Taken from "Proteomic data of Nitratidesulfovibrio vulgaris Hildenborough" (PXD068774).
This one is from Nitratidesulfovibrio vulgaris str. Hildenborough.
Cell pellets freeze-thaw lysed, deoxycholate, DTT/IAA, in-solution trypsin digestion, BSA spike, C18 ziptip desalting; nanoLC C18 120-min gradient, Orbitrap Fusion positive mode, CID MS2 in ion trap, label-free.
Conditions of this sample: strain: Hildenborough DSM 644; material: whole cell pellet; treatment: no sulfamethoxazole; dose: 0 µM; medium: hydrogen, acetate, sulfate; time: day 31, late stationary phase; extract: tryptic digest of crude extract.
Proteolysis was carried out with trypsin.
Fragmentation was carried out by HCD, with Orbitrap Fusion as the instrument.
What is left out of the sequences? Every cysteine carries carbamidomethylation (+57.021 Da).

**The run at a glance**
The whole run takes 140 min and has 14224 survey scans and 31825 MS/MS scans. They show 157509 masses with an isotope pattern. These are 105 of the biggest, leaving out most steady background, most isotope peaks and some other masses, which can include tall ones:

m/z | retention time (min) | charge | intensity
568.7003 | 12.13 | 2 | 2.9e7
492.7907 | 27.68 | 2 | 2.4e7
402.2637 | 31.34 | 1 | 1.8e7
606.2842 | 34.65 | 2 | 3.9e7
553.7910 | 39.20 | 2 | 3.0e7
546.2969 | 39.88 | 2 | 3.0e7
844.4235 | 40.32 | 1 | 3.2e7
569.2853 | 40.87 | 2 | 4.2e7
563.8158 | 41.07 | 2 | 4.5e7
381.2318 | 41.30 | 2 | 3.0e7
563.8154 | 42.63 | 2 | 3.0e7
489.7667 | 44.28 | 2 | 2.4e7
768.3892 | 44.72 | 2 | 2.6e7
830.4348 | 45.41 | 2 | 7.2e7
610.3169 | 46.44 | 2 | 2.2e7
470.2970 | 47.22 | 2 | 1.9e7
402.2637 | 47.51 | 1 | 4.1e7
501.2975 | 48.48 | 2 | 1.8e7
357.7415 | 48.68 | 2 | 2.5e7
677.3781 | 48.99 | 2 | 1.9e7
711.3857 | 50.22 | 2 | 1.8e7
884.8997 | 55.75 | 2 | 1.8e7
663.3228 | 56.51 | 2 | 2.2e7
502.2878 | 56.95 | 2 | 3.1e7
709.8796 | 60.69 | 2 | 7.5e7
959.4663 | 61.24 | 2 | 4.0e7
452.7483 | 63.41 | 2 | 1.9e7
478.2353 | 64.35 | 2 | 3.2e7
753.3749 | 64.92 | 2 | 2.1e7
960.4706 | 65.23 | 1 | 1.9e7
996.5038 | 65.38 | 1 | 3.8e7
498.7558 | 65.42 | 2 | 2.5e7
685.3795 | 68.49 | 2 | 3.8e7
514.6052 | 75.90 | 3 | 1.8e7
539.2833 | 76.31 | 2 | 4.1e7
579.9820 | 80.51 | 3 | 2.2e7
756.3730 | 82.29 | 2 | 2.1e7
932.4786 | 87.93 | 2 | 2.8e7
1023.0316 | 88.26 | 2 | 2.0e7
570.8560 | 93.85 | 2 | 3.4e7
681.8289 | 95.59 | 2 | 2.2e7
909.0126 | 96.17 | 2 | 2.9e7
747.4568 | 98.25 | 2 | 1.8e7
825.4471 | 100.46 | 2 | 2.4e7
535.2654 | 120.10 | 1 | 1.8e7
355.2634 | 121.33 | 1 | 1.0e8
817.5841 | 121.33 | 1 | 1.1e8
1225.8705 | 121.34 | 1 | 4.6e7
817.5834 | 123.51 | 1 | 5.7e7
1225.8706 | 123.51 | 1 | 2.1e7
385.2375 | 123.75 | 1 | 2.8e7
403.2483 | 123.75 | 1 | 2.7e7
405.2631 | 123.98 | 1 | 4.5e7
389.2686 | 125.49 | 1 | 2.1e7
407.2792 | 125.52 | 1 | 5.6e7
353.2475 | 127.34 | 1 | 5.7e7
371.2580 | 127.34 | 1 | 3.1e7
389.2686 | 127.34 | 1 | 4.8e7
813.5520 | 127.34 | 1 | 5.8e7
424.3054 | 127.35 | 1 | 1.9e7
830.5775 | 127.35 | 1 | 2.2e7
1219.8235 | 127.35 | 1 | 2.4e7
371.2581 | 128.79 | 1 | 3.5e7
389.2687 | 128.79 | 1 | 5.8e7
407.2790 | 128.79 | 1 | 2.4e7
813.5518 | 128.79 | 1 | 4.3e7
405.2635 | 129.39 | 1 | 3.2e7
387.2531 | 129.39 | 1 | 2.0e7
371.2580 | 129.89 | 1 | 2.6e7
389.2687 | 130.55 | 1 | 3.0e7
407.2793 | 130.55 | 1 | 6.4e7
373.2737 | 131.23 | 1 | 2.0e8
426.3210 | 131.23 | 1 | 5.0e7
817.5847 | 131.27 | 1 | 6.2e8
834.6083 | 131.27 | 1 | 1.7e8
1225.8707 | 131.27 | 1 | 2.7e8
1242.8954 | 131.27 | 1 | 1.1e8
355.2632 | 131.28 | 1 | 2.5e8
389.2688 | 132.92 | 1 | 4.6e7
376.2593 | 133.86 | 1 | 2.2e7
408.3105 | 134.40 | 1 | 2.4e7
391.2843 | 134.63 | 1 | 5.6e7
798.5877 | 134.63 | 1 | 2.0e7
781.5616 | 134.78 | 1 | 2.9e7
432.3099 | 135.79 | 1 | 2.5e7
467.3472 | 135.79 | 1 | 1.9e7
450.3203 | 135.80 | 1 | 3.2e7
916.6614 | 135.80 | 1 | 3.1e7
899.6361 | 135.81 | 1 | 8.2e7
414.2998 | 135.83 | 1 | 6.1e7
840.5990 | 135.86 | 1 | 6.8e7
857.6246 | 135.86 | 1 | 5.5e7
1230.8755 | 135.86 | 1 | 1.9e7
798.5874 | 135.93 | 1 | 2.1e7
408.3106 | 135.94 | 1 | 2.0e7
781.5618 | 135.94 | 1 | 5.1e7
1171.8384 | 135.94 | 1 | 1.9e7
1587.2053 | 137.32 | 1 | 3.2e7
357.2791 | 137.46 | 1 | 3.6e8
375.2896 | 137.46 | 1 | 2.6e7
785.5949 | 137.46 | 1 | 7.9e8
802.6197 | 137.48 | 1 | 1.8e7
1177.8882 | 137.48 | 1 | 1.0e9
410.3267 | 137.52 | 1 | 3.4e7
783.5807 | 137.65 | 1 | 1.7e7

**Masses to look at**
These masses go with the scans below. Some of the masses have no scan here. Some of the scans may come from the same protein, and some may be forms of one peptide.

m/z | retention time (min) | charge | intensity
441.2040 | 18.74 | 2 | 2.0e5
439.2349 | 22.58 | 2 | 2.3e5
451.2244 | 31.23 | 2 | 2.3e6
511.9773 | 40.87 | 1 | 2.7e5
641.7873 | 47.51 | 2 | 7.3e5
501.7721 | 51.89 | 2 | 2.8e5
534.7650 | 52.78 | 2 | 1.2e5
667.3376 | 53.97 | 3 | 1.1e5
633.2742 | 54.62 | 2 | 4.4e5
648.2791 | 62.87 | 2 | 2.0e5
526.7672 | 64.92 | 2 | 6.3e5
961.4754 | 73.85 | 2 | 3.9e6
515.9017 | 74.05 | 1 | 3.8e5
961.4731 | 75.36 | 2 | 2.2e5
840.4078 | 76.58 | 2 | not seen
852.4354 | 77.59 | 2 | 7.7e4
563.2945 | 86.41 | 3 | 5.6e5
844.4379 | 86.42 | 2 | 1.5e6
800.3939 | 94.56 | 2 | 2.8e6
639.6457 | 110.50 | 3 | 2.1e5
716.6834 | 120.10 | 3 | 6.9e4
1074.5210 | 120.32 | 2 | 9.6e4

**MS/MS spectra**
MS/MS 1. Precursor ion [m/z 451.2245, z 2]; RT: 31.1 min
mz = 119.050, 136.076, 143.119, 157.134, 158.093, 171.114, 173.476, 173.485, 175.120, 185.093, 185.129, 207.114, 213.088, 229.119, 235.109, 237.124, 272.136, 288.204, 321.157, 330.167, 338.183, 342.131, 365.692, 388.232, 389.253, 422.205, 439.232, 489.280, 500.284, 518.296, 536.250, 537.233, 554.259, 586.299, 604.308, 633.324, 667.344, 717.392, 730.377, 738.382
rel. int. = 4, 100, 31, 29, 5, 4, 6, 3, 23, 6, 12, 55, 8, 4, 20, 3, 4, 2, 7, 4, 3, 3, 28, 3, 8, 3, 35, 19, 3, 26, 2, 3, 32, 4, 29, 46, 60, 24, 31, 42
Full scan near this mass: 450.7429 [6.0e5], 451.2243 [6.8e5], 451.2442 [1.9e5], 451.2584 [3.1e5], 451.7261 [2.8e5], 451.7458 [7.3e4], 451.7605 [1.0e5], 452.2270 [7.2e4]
Labelled peaks:
136.076	Imm-Y
667.344	y5
207.114	a2
738.382	y6
439.232	y3
554.259	y4
157.134	internal AL-28
175.120	y1
235.109	b2
185.129	internal AL
321.157	y2-17
158.093	y1-17
229.119	internal LD
330.167	internal LDT
338.183	y2
537.233	y4-17
422.205	y3-17
536.250	y4-18
Peptide matches:
- YALDTYR (0.99)
Source protein: Rubredoxin-oxygen oxidoreductase (roO, Q726B7)
Likely co-fragmented peptide: GLPDETLR (2+, m/z 450.74): b2 171.114, y2 288.204, y3 389.253, y4 518.296, y5 633.324, y6 730.377

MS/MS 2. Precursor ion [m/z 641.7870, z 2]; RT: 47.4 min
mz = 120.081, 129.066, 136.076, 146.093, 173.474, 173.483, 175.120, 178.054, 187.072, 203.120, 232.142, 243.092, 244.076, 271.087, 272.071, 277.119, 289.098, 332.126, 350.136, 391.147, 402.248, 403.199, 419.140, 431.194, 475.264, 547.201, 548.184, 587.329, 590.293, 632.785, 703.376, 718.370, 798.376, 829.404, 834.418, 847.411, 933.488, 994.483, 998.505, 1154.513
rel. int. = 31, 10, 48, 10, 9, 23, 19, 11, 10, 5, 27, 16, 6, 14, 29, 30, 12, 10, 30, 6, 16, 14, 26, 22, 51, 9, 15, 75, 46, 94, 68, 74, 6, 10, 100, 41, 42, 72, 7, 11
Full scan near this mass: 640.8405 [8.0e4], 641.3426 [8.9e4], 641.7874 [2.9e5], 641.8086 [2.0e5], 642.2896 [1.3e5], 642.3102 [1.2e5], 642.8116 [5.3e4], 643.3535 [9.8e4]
Labelled peaks:
632.785	p-18(2+)
587.329	y6
718.370	y7
994.483	y9
847.411	y8
120.081	Imm-F
277.119	internal FE
272.071	b2-17
232.142	y2
419.140	b3-17
175.120	y1
402.248	y4
548.184	b4-17
271.087	b2-18
289.098	b2
1154.513	y10
829.404	y8-18
547.201	b4-18
Peptide matches:
- QCFEMGQAVGR (0.99)
Source protein: Rubredoxin-oxygen oxidoreductase (roO, Q726B7)

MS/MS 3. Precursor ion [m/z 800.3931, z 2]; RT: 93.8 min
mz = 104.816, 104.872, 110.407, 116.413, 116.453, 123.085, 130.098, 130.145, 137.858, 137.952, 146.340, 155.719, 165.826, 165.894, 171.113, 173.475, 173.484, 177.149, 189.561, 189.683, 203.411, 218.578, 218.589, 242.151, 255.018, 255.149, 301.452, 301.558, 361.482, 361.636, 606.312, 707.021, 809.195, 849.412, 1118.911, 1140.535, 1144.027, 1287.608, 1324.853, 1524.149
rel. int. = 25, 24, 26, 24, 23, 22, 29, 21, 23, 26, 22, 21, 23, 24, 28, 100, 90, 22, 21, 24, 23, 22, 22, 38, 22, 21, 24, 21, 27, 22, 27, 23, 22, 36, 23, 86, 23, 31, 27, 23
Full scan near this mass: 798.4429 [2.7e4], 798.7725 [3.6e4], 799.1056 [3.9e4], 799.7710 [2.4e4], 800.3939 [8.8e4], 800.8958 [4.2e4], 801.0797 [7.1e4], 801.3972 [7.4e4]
Labelled peaks:
1140.535	y11
242.151	b3
849.412	y8
1287.608	y12
171.113	b2
606.312	y6
Peptide matches:
- IGAAFGSFGWSGESVK (0.90)
Source protein: Rubredoxin-oxygen oxidoreductase (roO, Q726B7)

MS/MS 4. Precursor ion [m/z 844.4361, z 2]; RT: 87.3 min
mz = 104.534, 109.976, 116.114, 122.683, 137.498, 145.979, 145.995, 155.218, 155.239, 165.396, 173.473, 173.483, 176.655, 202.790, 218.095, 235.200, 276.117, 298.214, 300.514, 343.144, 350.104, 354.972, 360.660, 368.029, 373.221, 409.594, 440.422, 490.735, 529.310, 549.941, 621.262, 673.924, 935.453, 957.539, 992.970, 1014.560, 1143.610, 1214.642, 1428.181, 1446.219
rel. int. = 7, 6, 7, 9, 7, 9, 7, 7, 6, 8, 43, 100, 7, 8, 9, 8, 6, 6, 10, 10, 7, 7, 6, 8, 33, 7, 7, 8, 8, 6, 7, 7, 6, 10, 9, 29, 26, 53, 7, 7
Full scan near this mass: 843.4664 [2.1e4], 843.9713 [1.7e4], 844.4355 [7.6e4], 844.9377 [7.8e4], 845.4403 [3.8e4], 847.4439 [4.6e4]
Labelled peaks:
1214.642	y12
373.221	y3
1014.560	y10
1143.610	y11
343.144	b4-18
957.539	y9
529.310	y5
Peptide matches:
- MASAIAEGLESVGVPTR (0.90)
Source protein: Rubredoxin-oxygen oxidoreductase (roO, Q726B7)

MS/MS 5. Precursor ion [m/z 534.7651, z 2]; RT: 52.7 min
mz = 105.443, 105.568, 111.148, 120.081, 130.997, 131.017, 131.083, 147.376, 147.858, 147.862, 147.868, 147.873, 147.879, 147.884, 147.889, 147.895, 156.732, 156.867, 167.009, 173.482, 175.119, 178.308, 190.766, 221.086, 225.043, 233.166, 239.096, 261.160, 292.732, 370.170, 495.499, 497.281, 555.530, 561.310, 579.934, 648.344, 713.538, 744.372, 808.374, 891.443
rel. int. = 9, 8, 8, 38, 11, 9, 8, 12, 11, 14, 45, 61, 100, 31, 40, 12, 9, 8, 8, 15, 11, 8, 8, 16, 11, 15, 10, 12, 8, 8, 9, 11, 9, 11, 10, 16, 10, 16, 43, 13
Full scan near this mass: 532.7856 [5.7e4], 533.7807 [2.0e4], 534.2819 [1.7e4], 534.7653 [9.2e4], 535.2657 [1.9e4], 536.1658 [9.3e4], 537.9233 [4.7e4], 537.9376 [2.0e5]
Labelled peaks:
808.374	y7
120.081	Imm-F
648.344	y6
744.372	y7-64
233.166	a2
891.443	y8-64
261.160	b2
561.310	y5
Peptide matches:
- IFCSPM(+15.99)GLK (0.90)
Source protein: Rubredoxin-oxygen oxidoreductase (roO, Q726B7)

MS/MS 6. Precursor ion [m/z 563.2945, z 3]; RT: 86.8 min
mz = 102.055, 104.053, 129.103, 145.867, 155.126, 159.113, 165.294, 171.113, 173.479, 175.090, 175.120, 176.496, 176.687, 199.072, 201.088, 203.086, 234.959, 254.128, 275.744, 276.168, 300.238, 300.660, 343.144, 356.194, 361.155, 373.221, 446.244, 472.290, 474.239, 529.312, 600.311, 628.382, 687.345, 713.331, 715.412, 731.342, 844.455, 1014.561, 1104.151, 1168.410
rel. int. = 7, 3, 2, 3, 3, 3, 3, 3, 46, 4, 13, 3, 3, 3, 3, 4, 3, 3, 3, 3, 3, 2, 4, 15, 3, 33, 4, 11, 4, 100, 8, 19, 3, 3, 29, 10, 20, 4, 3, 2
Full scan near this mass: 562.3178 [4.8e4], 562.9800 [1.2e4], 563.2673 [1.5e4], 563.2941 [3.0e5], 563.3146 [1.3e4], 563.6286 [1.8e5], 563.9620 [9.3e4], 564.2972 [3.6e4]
Same neutral mass as scan 4, at another charge. Shared peaks include that scan's y3, y5 and y10.
Labelled peaks:
529.312	y5
373.221	y3
715.412	y7
844.455	y8
628.382	y6
356.194	y3-17
175.120	y1
472.290	y4
731.342	b8
102.055	Imm-E
175.090	a2
343.144	b4-18
1014.561	y10
446.244	a5
474.239	b5
203.086	b2
171.113	internal GL
104.053	Imm-M
713.331	b8-18
276.168	y2
201.088	internal AE
361.155	b4
Peptide matches:
- MASAIAEGLESVGVPTR (0.99)
Source protein: Rubredoxin-oxygen oxidoreductase (roO, Q726B7)

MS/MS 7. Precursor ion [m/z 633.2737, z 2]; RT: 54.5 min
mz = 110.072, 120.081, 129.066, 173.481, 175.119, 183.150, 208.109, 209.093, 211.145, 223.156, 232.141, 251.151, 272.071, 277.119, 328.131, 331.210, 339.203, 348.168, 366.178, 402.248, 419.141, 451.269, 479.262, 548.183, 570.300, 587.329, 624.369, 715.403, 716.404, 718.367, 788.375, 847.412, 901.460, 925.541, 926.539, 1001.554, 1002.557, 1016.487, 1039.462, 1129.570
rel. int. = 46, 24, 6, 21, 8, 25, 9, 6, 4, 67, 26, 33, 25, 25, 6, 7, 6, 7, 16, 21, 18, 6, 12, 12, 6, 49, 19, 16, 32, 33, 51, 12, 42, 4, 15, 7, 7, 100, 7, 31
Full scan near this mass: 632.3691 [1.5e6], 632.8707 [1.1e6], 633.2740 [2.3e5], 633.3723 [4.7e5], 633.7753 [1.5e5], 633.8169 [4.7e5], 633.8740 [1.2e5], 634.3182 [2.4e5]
Compared with scan 2, this peptide measures about 17.03 Da lighter. Shared peaks include that scan's y1, y2, y4, y6, y7 and y8. Moved by the same mass: scan 2's b2 to 272.071.
Labelled peaks:
587.329	y6
718.367	y7
232.141	y2
272.071	b2
120.081	Imm-F
402.248	y4
419.141	b3
548.183	b4
847.412	y8
175.119	y1
331.210	y3
570.300	y6-17
Peptide matches:
- (-17.03)-QCFEMGQAVGR (0.99)
Source protein: Rubredoxin-oxygen oxidoreductase (roO, Q726B7)
Likely co-fragmented peptide: HIDLPQEMQR (2+, m/z 633.82): b2 251.151, b3 366.178, b4 479.262, y6 788.375, y7 901.460, y8 1016.487, y9 1129.570

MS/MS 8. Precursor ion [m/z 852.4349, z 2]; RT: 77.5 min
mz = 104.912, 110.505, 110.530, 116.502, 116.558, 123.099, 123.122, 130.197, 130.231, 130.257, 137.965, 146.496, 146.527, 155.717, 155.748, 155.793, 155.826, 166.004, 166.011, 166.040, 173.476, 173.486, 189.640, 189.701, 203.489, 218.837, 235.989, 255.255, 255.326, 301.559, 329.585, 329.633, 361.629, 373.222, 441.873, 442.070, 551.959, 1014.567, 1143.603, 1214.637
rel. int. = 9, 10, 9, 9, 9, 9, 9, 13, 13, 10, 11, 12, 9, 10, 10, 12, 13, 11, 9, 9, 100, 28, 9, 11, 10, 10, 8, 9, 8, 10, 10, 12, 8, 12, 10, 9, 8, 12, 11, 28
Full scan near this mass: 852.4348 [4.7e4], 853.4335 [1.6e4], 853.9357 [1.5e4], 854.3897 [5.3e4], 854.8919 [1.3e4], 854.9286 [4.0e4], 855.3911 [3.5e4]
Compared with scan 4, this peptide measures about 16.00 Da heavier. Shared peaks include that scan's y3, y10, y11 and y12.
Labelled peaks:
1214.637	y12
373.222	y3
1014.567	y10
1143.603	y11
Peptide matches:
- M(+15.99)ASAIAEGLESVGVPTR (0.90)
Source protein: Rubredoxin-oxygen oxidoreductase (roO, Q726B7)

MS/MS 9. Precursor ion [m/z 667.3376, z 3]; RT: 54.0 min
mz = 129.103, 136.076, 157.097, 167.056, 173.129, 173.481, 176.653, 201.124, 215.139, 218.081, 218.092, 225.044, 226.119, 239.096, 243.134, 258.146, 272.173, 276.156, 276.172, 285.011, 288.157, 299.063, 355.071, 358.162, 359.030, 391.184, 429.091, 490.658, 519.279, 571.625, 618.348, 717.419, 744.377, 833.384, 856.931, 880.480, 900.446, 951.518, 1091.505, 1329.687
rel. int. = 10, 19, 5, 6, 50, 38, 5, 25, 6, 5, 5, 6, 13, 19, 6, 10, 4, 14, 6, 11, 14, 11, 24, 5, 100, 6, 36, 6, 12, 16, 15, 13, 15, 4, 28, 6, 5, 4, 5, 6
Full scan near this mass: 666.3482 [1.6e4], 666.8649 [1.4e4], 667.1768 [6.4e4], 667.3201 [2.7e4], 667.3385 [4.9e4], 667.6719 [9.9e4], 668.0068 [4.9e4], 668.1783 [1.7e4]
Labelled peaks:
173.129	a2
856.931	y15(2+)
201.124	b2
136.076	Imm-Y
571.625	y15(3+)
744.377	y13(2+)
618.348	y5
276.156	y2
288.157	b3
226.119	internal PQ
717.419	y6
519.279	y4
258.146	y2-18
129.103	y1-18
880.480	y7
391.184	y3
900.446	y16(2+)
951.518	y8
Peptide matches:
- SLSPQGTTYNAYVVKDEK (0.99)
Source protein: Rubredoxin-oxygen oxidoreductase (roO, Q726B7)

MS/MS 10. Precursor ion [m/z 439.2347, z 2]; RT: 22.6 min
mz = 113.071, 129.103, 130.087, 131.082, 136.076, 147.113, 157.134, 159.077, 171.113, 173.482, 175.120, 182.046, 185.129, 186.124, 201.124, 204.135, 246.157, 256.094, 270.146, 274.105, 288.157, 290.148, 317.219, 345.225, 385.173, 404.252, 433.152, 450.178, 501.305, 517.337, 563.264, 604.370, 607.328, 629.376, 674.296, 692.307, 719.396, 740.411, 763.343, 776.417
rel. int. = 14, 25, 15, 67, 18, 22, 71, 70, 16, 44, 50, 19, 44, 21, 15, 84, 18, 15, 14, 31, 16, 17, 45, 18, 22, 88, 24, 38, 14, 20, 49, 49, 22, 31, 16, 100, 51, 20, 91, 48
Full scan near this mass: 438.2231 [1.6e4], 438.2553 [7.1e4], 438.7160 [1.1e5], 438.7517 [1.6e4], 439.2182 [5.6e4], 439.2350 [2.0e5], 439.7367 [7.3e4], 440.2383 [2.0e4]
Labelled peaks:
404.252	y4
204.135	y2
159.077	b2
131.082	a2
719.396	y7
604.370	y6
776.417	y8
317.219	y3
274.105	b3
129.103	y1-18
147.113	y1
186.124	y2-18
517.337	y5
288.157	internal SIS
171.113	internal IG
201.124	internal SI
256.094	b3-18
130.087	y1-17
270.146	internal SIS-18
Peptide matches:
- TGDSISIGK (0.99)
Source protein: Rubredoxin-oxygen oxidoreductase (roO, Q726B7)

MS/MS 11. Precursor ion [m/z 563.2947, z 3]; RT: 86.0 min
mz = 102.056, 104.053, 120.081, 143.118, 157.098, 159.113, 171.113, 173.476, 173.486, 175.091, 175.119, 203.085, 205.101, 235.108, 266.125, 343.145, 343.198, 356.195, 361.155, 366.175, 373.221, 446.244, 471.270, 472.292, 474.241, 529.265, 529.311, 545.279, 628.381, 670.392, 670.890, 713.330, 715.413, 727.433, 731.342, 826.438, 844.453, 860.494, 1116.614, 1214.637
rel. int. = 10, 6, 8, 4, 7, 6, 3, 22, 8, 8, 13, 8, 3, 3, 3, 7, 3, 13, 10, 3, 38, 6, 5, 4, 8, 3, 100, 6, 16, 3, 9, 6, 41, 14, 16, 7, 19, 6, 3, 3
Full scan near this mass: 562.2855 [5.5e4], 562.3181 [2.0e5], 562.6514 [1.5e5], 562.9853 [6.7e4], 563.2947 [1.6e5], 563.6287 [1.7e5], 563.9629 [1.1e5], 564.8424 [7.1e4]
The same precursor as scan 6. Recurring here: scan 6's b8, y1, y3, y4, y5, y6, y7 and y8.
Labelled peaks:
529.311	y5
715.413	y7
373.221	y3
844.453	y8
628.381	y6
731.342	b8
356.195	y3-17
175.119	y1
102.056	Imm-E
361.155	b4
175.091	a2
203.085	b2
474.241	b5
157.098	internal VG
826.438	y8-18
343.145	b4-18
545.279	b6
104.053	Imm-M
446.244	a5
713.330	b8-18
472.292	y4
143.118	internal GL-28
1214.637	y12
171.113	internal GL
343.198	internal ASAI
Peptide matches:
- MASAIAEGLESVGVPTR (0.99)
Source protein: Rubredoxin-oxygen oxidoreductase (roO, Q726B7)

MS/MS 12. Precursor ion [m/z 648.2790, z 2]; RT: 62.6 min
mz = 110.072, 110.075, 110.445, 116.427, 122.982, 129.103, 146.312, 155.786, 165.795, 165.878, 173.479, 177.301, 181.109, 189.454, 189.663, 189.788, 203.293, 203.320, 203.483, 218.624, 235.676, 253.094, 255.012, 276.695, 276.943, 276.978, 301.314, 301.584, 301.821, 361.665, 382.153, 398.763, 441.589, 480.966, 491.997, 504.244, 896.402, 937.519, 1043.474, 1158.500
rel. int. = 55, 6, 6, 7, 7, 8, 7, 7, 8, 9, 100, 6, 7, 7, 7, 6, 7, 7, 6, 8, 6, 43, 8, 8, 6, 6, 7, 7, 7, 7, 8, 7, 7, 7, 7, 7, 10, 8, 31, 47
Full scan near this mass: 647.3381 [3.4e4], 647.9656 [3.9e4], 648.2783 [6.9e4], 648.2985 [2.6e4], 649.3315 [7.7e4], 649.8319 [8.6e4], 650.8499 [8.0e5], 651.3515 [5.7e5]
Labelled peaks:
110.072	Imm-H
1158.500	y9
253.094	b2
1043.474	y8
896.402	y7
382.153	b3-18
Peptide matches:
- HDFTDTMLCR (0.90)
Source protein: Rubredoxin-oxygen oxidoreductase (roO, Q726B7)

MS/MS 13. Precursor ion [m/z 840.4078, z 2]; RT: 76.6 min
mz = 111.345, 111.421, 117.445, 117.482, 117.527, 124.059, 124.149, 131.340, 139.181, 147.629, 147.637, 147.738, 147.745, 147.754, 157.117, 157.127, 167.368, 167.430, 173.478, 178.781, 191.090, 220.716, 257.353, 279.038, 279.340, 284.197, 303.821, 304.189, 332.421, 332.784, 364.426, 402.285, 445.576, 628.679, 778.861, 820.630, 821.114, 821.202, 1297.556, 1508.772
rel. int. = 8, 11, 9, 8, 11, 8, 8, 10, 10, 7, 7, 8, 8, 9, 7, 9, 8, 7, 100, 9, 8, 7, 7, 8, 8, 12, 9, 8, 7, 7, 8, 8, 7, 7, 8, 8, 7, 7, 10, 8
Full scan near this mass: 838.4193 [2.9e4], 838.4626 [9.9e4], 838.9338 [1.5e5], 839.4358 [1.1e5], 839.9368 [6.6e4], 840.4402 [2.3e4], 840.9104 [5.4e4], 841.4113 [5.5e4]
Labelled peaks:
284.197	b3
1297.556	y10
Peptide matches:
- AVIVYDTMWHSTEK (0.60)
- anything else (0.40)
Source protein: Rubredoxin-oxygen oxidoreductase (roO, Q726B7), if the peptide is right

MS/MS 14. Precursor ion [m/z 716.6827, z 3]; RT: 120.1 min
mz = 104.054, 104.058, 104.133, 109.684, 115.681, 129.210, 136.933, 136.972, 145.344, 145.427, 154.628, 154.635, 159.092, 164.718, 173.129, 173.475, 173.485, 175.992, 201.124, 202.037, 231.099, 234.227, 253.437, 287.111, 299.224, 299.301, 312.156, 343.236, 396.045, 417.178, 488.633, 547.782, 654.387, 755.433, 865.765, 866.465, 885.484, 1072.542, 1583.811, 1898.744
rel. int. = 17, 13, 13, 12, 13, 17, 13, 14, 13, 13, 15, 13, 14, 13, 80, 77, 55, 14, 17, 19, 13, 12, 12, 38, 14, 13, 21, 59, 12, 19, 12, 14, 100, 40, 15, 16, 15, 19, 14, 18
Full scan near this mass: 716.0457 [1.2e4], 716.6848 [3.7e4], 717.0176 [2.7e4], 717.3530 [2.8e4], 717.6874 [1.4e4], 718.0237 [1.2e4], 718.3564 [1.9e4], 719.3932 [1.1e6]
Labelled peaks:
654.387	y6
173.129	a2
343.236	y3
755.433	y7
312.156	internal PVD
1072.542	y10
417.178	internal TEW
201.124	b2
104.054	Imm-M
866.465	y8-18
159.092	Imm-W
Peptide matches:
- SITEWLQSMGMETPVDPVK (0.90)
Source protein: Rubredoxin-oxygen oxidoreductase (roO, Q726B7)

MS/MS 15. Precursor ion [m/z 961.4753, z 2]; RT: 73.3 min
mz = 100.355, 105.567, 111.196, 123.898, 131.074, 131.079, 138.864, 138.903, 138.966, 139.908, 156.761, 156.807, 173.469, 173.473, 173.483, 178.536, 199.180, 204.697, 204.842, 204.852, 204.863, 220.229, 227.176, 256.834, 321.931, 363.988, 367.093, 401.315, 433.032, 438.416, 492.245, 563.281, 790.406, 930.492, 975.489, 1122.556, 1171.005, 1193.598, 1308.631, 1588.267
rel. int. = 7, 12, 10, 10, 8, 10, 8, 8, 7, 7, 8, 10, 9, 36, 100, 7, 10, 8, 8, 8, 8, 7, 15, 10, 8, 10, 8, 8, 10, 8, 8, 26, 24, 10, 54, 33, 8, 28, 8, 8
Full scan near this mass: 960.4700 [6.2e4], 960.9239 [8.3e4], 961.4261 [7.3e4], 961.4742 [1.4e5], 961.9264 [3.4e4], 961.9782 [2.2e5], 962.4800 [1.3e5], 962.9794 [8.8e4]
Labelled peaks:
975.489	y9
1122.556	y10
1193.598	y11
563.281	y5
790.406	y7
227.176	b2
199.180	a2
1308.631	y12
492.245	y4
Peptide matches:
- LLICNDAFGQNIASTER (0.99)
Source protein: Rubredoxin-oxygen oxidoreductase (roO, Q726B7)

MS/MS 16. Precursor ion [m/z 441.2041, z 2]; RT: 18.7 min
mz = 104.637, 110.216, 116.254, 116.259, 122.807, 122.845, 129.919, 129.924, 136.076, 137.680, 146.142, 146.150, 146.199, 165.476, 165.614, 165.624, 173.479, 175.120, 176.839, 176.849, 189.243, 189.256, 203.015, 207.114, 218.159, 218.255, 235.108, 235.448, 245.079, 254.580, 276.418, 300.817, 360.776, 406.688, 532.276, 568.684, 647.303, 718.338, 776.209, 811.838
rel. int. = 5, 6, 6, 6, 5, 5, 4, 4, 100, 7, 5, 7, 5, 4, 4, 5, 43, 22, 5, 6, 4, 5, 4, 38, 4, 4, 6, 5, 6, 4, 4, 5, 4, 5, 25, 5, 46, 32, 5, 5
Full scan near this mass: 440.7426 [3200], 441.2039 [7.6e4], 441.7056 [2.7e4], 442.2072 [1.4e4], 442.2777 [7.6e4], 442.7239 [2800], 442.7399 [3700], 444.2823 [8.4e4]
Labelled peaks:
136.076	Imm-Y
647.303	y5
207.114	a2
718.338	y6
532.276	y4
175.120	y1
245.079	internal DE
235.108	b2
Peptide matches:
- YADEIDR (0.95)
Source protein: Rubredoxin-oxygen oxidoreductase (roO, Q726B7)

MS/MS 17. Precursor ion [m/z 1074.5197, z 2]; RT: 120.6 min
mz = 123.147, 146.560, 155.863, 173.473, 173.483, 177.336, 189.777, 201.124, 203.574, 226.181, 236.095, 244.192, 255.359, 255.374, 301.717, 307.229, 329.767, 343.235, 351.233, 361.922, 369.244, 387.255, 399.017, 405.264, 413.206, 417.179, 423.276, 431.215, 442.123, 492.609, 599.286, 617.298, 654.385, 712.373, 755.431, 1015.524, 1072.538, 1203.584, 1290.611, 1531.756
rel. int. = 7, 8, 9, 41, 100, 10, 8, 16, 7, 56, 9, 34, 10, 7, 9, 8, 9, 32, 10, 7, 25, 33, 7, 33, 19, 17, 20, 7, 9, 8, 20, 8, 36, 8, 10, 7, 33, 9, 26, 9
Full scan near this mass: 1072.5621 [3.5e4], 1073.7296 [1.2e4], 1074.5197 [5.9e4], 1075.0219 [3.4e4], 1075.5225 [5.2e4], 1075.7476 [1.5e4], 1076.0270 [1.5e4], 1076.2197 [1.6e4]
The same neutral mass as scan 14, in a different charge state and at about the same time. Shared peaks include scan 14's b2, y3, y6, y7 and y10.
Labelled peaks:
654.385	y6
1072.538	y10
343.235	y3
1290.611	y12
599.286	b5-18
413.206	b4-18
417.179	internal TEW
201.124	b2
755.431	y7
1203.584	y11
1531.756	y14
712.373	b6-18
617.298	b5
431.215	b4
1015.524	y9
Peptide matches:
- SITEWLQSMGMETPVDPVK (0.99)
Source protein: Rubredoxin-oxygen oxidoreductase (roO, Q726B7)

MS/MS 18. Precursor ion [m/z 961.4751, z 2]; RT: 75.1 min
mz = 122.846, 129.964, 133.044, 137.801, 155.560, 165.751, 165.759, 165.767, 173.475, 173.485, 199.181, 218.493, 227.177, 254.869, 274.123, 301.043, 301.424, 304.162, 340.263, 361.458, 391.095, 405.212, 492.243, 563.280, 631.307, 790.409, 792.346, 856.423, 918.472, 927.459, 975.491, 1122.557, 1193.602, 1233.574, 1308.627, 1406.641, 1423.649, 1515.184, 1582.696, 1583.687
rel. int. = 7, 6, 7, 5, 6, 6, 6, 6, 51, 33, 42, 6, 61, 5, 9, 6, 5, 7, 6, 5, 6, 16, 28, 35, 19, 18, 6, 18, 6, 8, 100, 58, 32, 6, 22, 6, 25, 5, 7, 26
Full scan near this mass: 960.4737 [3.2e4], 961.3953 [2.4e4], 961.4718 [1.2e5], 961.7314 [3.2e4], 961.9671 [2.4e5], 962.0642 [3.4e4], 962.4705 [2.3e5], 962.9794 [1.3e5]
The same precursor as scan 15, but 2 min later. Recurring here: that scan's b2, y4, y5, y7, y9, y10, y11 and y12.
Labelled peaks:
975.491	y9
227.177	b2
1122.557	y10
199.181	a2
563.280	y5
1193.602	y11
492.243	y4
1308.627	y12
790.409	y7
405.212	y3
274.123	internal IC
304.162	y2
1582.696	y14
133.044	Imm-C(cam)
918.472	y8
340.263	b3
Peptide matches:
- LLICNDAFGQNIASTER (0.99)
Source protein: Rubredoxin-oxygen oxidoreductase (roO, Q726B7)

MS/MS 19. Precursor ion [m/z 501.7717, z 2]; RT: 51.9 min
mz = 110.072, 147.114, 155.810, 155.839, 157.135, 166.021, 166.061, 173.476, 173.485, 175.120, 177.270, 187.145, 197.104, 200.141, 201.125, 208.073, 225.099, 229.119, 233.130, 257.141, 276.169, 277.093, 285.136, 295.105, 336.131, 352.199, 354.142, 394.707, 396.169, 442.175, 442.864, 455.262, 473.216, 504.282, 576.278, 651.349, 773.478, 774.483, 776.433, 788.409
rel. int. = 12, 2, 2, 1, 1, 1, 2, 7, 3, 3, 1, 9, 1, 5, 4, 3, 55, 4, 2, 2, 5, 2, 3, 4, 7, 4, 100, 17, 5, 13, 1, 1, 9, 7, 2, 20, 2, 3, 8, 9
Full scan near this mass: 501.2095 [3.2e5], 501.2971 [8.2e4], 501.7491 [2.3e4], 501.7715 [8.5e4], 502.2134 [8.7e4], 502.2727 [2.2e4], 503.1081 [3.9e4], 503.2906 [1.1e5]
Labelled peaks:
651.349	y5
394.707	y6(2+)
110.072	Imm-H
788.409	y6
187.145	a2
504.282	y4
276.169	y2
352.199	b3
175.120	y1
Peptide matches:
- TIHFVETR (0.99)
Source protein: Rubredoxin-oxygen oxidoreductase (roO, Q726B7)

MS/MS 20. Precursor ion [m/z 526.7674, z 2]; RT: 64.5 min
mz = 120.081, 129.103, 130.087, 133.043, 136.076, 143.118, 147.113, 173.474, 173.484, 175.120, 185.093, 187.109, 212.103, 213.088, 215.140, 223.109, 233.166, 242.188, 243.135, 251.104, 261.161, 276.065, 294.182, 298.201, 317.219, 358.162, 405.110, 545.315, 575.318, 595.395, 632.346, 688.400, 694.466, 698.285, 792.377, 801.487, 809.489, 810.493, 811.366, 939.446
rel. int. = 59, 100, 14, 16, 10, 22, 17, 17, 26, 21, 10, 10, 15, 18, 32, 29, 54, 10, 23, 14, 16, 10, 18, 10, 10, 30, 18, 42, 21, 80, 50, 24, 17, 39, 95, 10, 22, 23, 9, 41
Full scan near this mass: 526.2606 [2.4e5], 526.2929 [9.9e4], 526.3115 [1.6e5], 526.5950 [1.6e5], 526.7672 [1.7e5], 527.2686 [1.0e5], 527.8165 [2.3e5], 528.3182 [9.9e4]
Against scan 5, the neutral mass is about 16.00 Da lighter. Shared peaks include scan 5's b2. Shifted by that mass: that scan's y5 to 545.315, y6 to 632.346, y7 to 792.377.
Labelled peaks:
129.103	y1-18
792.377	y7
120.081	Imm-F
233.166	a2
632.346	y6
545.315	y5
939.446	y8
147.113	y1
261.161	b2
133.043	Imm-C(cam)
130.087	y1-17
317.219	y3
242.188	y2-18
Peptide matches:
- IFCSPMGLK (0.99)
Source protein: Rubredoxin-oxygen oxidoreductase (roO, Q726B7)
Likely co-fragmented peptide: LEDVPPLLR (2+, m/z 526.31): y1 175.120, b2 243.135, b3 358.162, y5 595.395, y6 694.466, y7 809.489

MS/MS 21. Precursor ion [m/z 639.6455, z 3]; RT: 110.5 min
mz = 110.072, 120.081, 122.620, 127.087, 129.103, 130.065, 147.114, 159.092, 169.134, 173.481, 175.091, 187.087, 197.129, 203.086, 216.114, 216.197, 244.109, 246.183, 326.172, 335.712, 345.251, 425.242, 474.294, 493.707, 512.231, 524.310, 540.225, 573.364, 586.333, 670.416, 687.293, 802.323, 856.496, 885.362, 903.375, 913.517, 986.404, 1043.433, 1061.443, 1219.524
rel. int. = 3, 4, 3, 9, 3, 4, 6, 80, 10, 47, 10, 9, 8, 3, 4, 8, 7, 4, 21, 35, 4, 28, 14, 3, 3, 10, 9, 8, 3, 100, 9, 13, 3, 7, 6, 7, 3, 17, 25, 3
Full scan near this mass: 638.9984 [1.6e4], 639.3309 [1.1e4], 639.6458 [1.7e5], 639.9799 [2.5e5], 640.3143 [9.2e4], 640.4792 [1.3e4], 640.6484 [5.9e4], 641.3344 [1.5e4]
Labelled peaks:
670.416	y6
159.092	Imm-W
335.712	y6(2+)
425.242	internal PVEV
1061.443	b10
326.172	internal PVE
1043.433	b10-18
474.294	y4
802.323	b7
524.310	internal PVEVV
169.134	internal PV-28
175.091	a2
540.225	b5
687.293	b6
573.364	y5
197.129	internal PV
913.517	y8
244.109	internal GW
885.362	b8-18
147.114	y1
903.375	b8
216.114	internal GW-28
120.081	Imm-F
345.251	y3
246.183	y2
129.103	y1-18
203.086	b2
512.231	a5
986.404	b9-18
493.707	b9-18(2+)
856.496	y7
110.072	Imm-H
Peptide matches:
- AMEAHFDTTGWPVEVVK (0.99)
Source protein: Rubredoxin-oxygen oxidoreductase (roO, Q726B7)

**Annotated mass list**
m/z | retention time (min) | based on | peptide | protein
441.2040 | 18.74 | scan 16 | YADEIDR | roO
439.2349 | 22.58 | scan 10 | TGDSISIGK | roO
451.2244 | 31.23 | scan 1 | YALDTYR | roO
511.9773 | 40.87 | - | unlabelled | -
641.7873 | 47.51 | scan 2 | QCFEMGQAVGR | roO
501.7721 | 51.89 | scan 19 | TIHFVETR | roO
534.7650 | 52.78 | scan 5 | IFCSPM(+15.99)GLK | roO
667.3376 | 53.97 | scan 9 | SLSPQGTTYNAYVVKDEK | roO
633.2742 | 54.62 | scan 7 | (-17.03)-QCFEMGQAVGR | roO
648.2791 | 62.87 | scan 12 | HDFTDTMLCR | roO
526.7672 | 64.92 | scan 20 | IFCSPMGLK | roO
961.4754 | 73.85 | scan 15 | LLICNDAFGQNIASTER | roO
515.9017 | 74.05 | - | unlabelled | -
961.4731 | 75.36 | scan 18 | LLICNDAFGQNIASTER | roO
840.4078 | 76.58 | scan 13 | AVIVYDTMWHSTEK (uncertain) | roO, if the peptide is right
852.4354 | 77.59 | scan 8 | M(+15.99)ASAIAEGLESVGVPTR | roO
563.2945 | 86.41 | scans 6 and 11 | MASAIAEGLESVGVPTR | roO
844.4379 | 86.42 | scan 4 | MASAIAEGLESVGVPTR | roO
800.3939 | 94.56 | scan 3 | IGAAFGSFGWSGESVK | roO
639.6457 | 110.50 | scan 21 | AMEAHFDTTGWPVEVVK | roO
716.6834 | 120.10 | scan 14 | SITEWLQSMGMETPVDPVK | roO
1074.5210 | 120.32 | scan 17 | SITEWLQSMGMETPVDPVK | roO

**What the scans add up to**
- Scans 1, 2, 3, 4, 5, 6, 7, 8, 9, 10, 11, 12, 14, 15, 16, 17, 18, 19, 20 and 21: 13 peptides of Rubredoxin-oxygen oxidoreductase (roO, Q726B7). These scans cover residues 27-44, 53-62, 100-134, 136-143, 160-183, 238-244, 269-285, 338-372 and 384-394 of its 402 residues. Scan 13 may belong here too.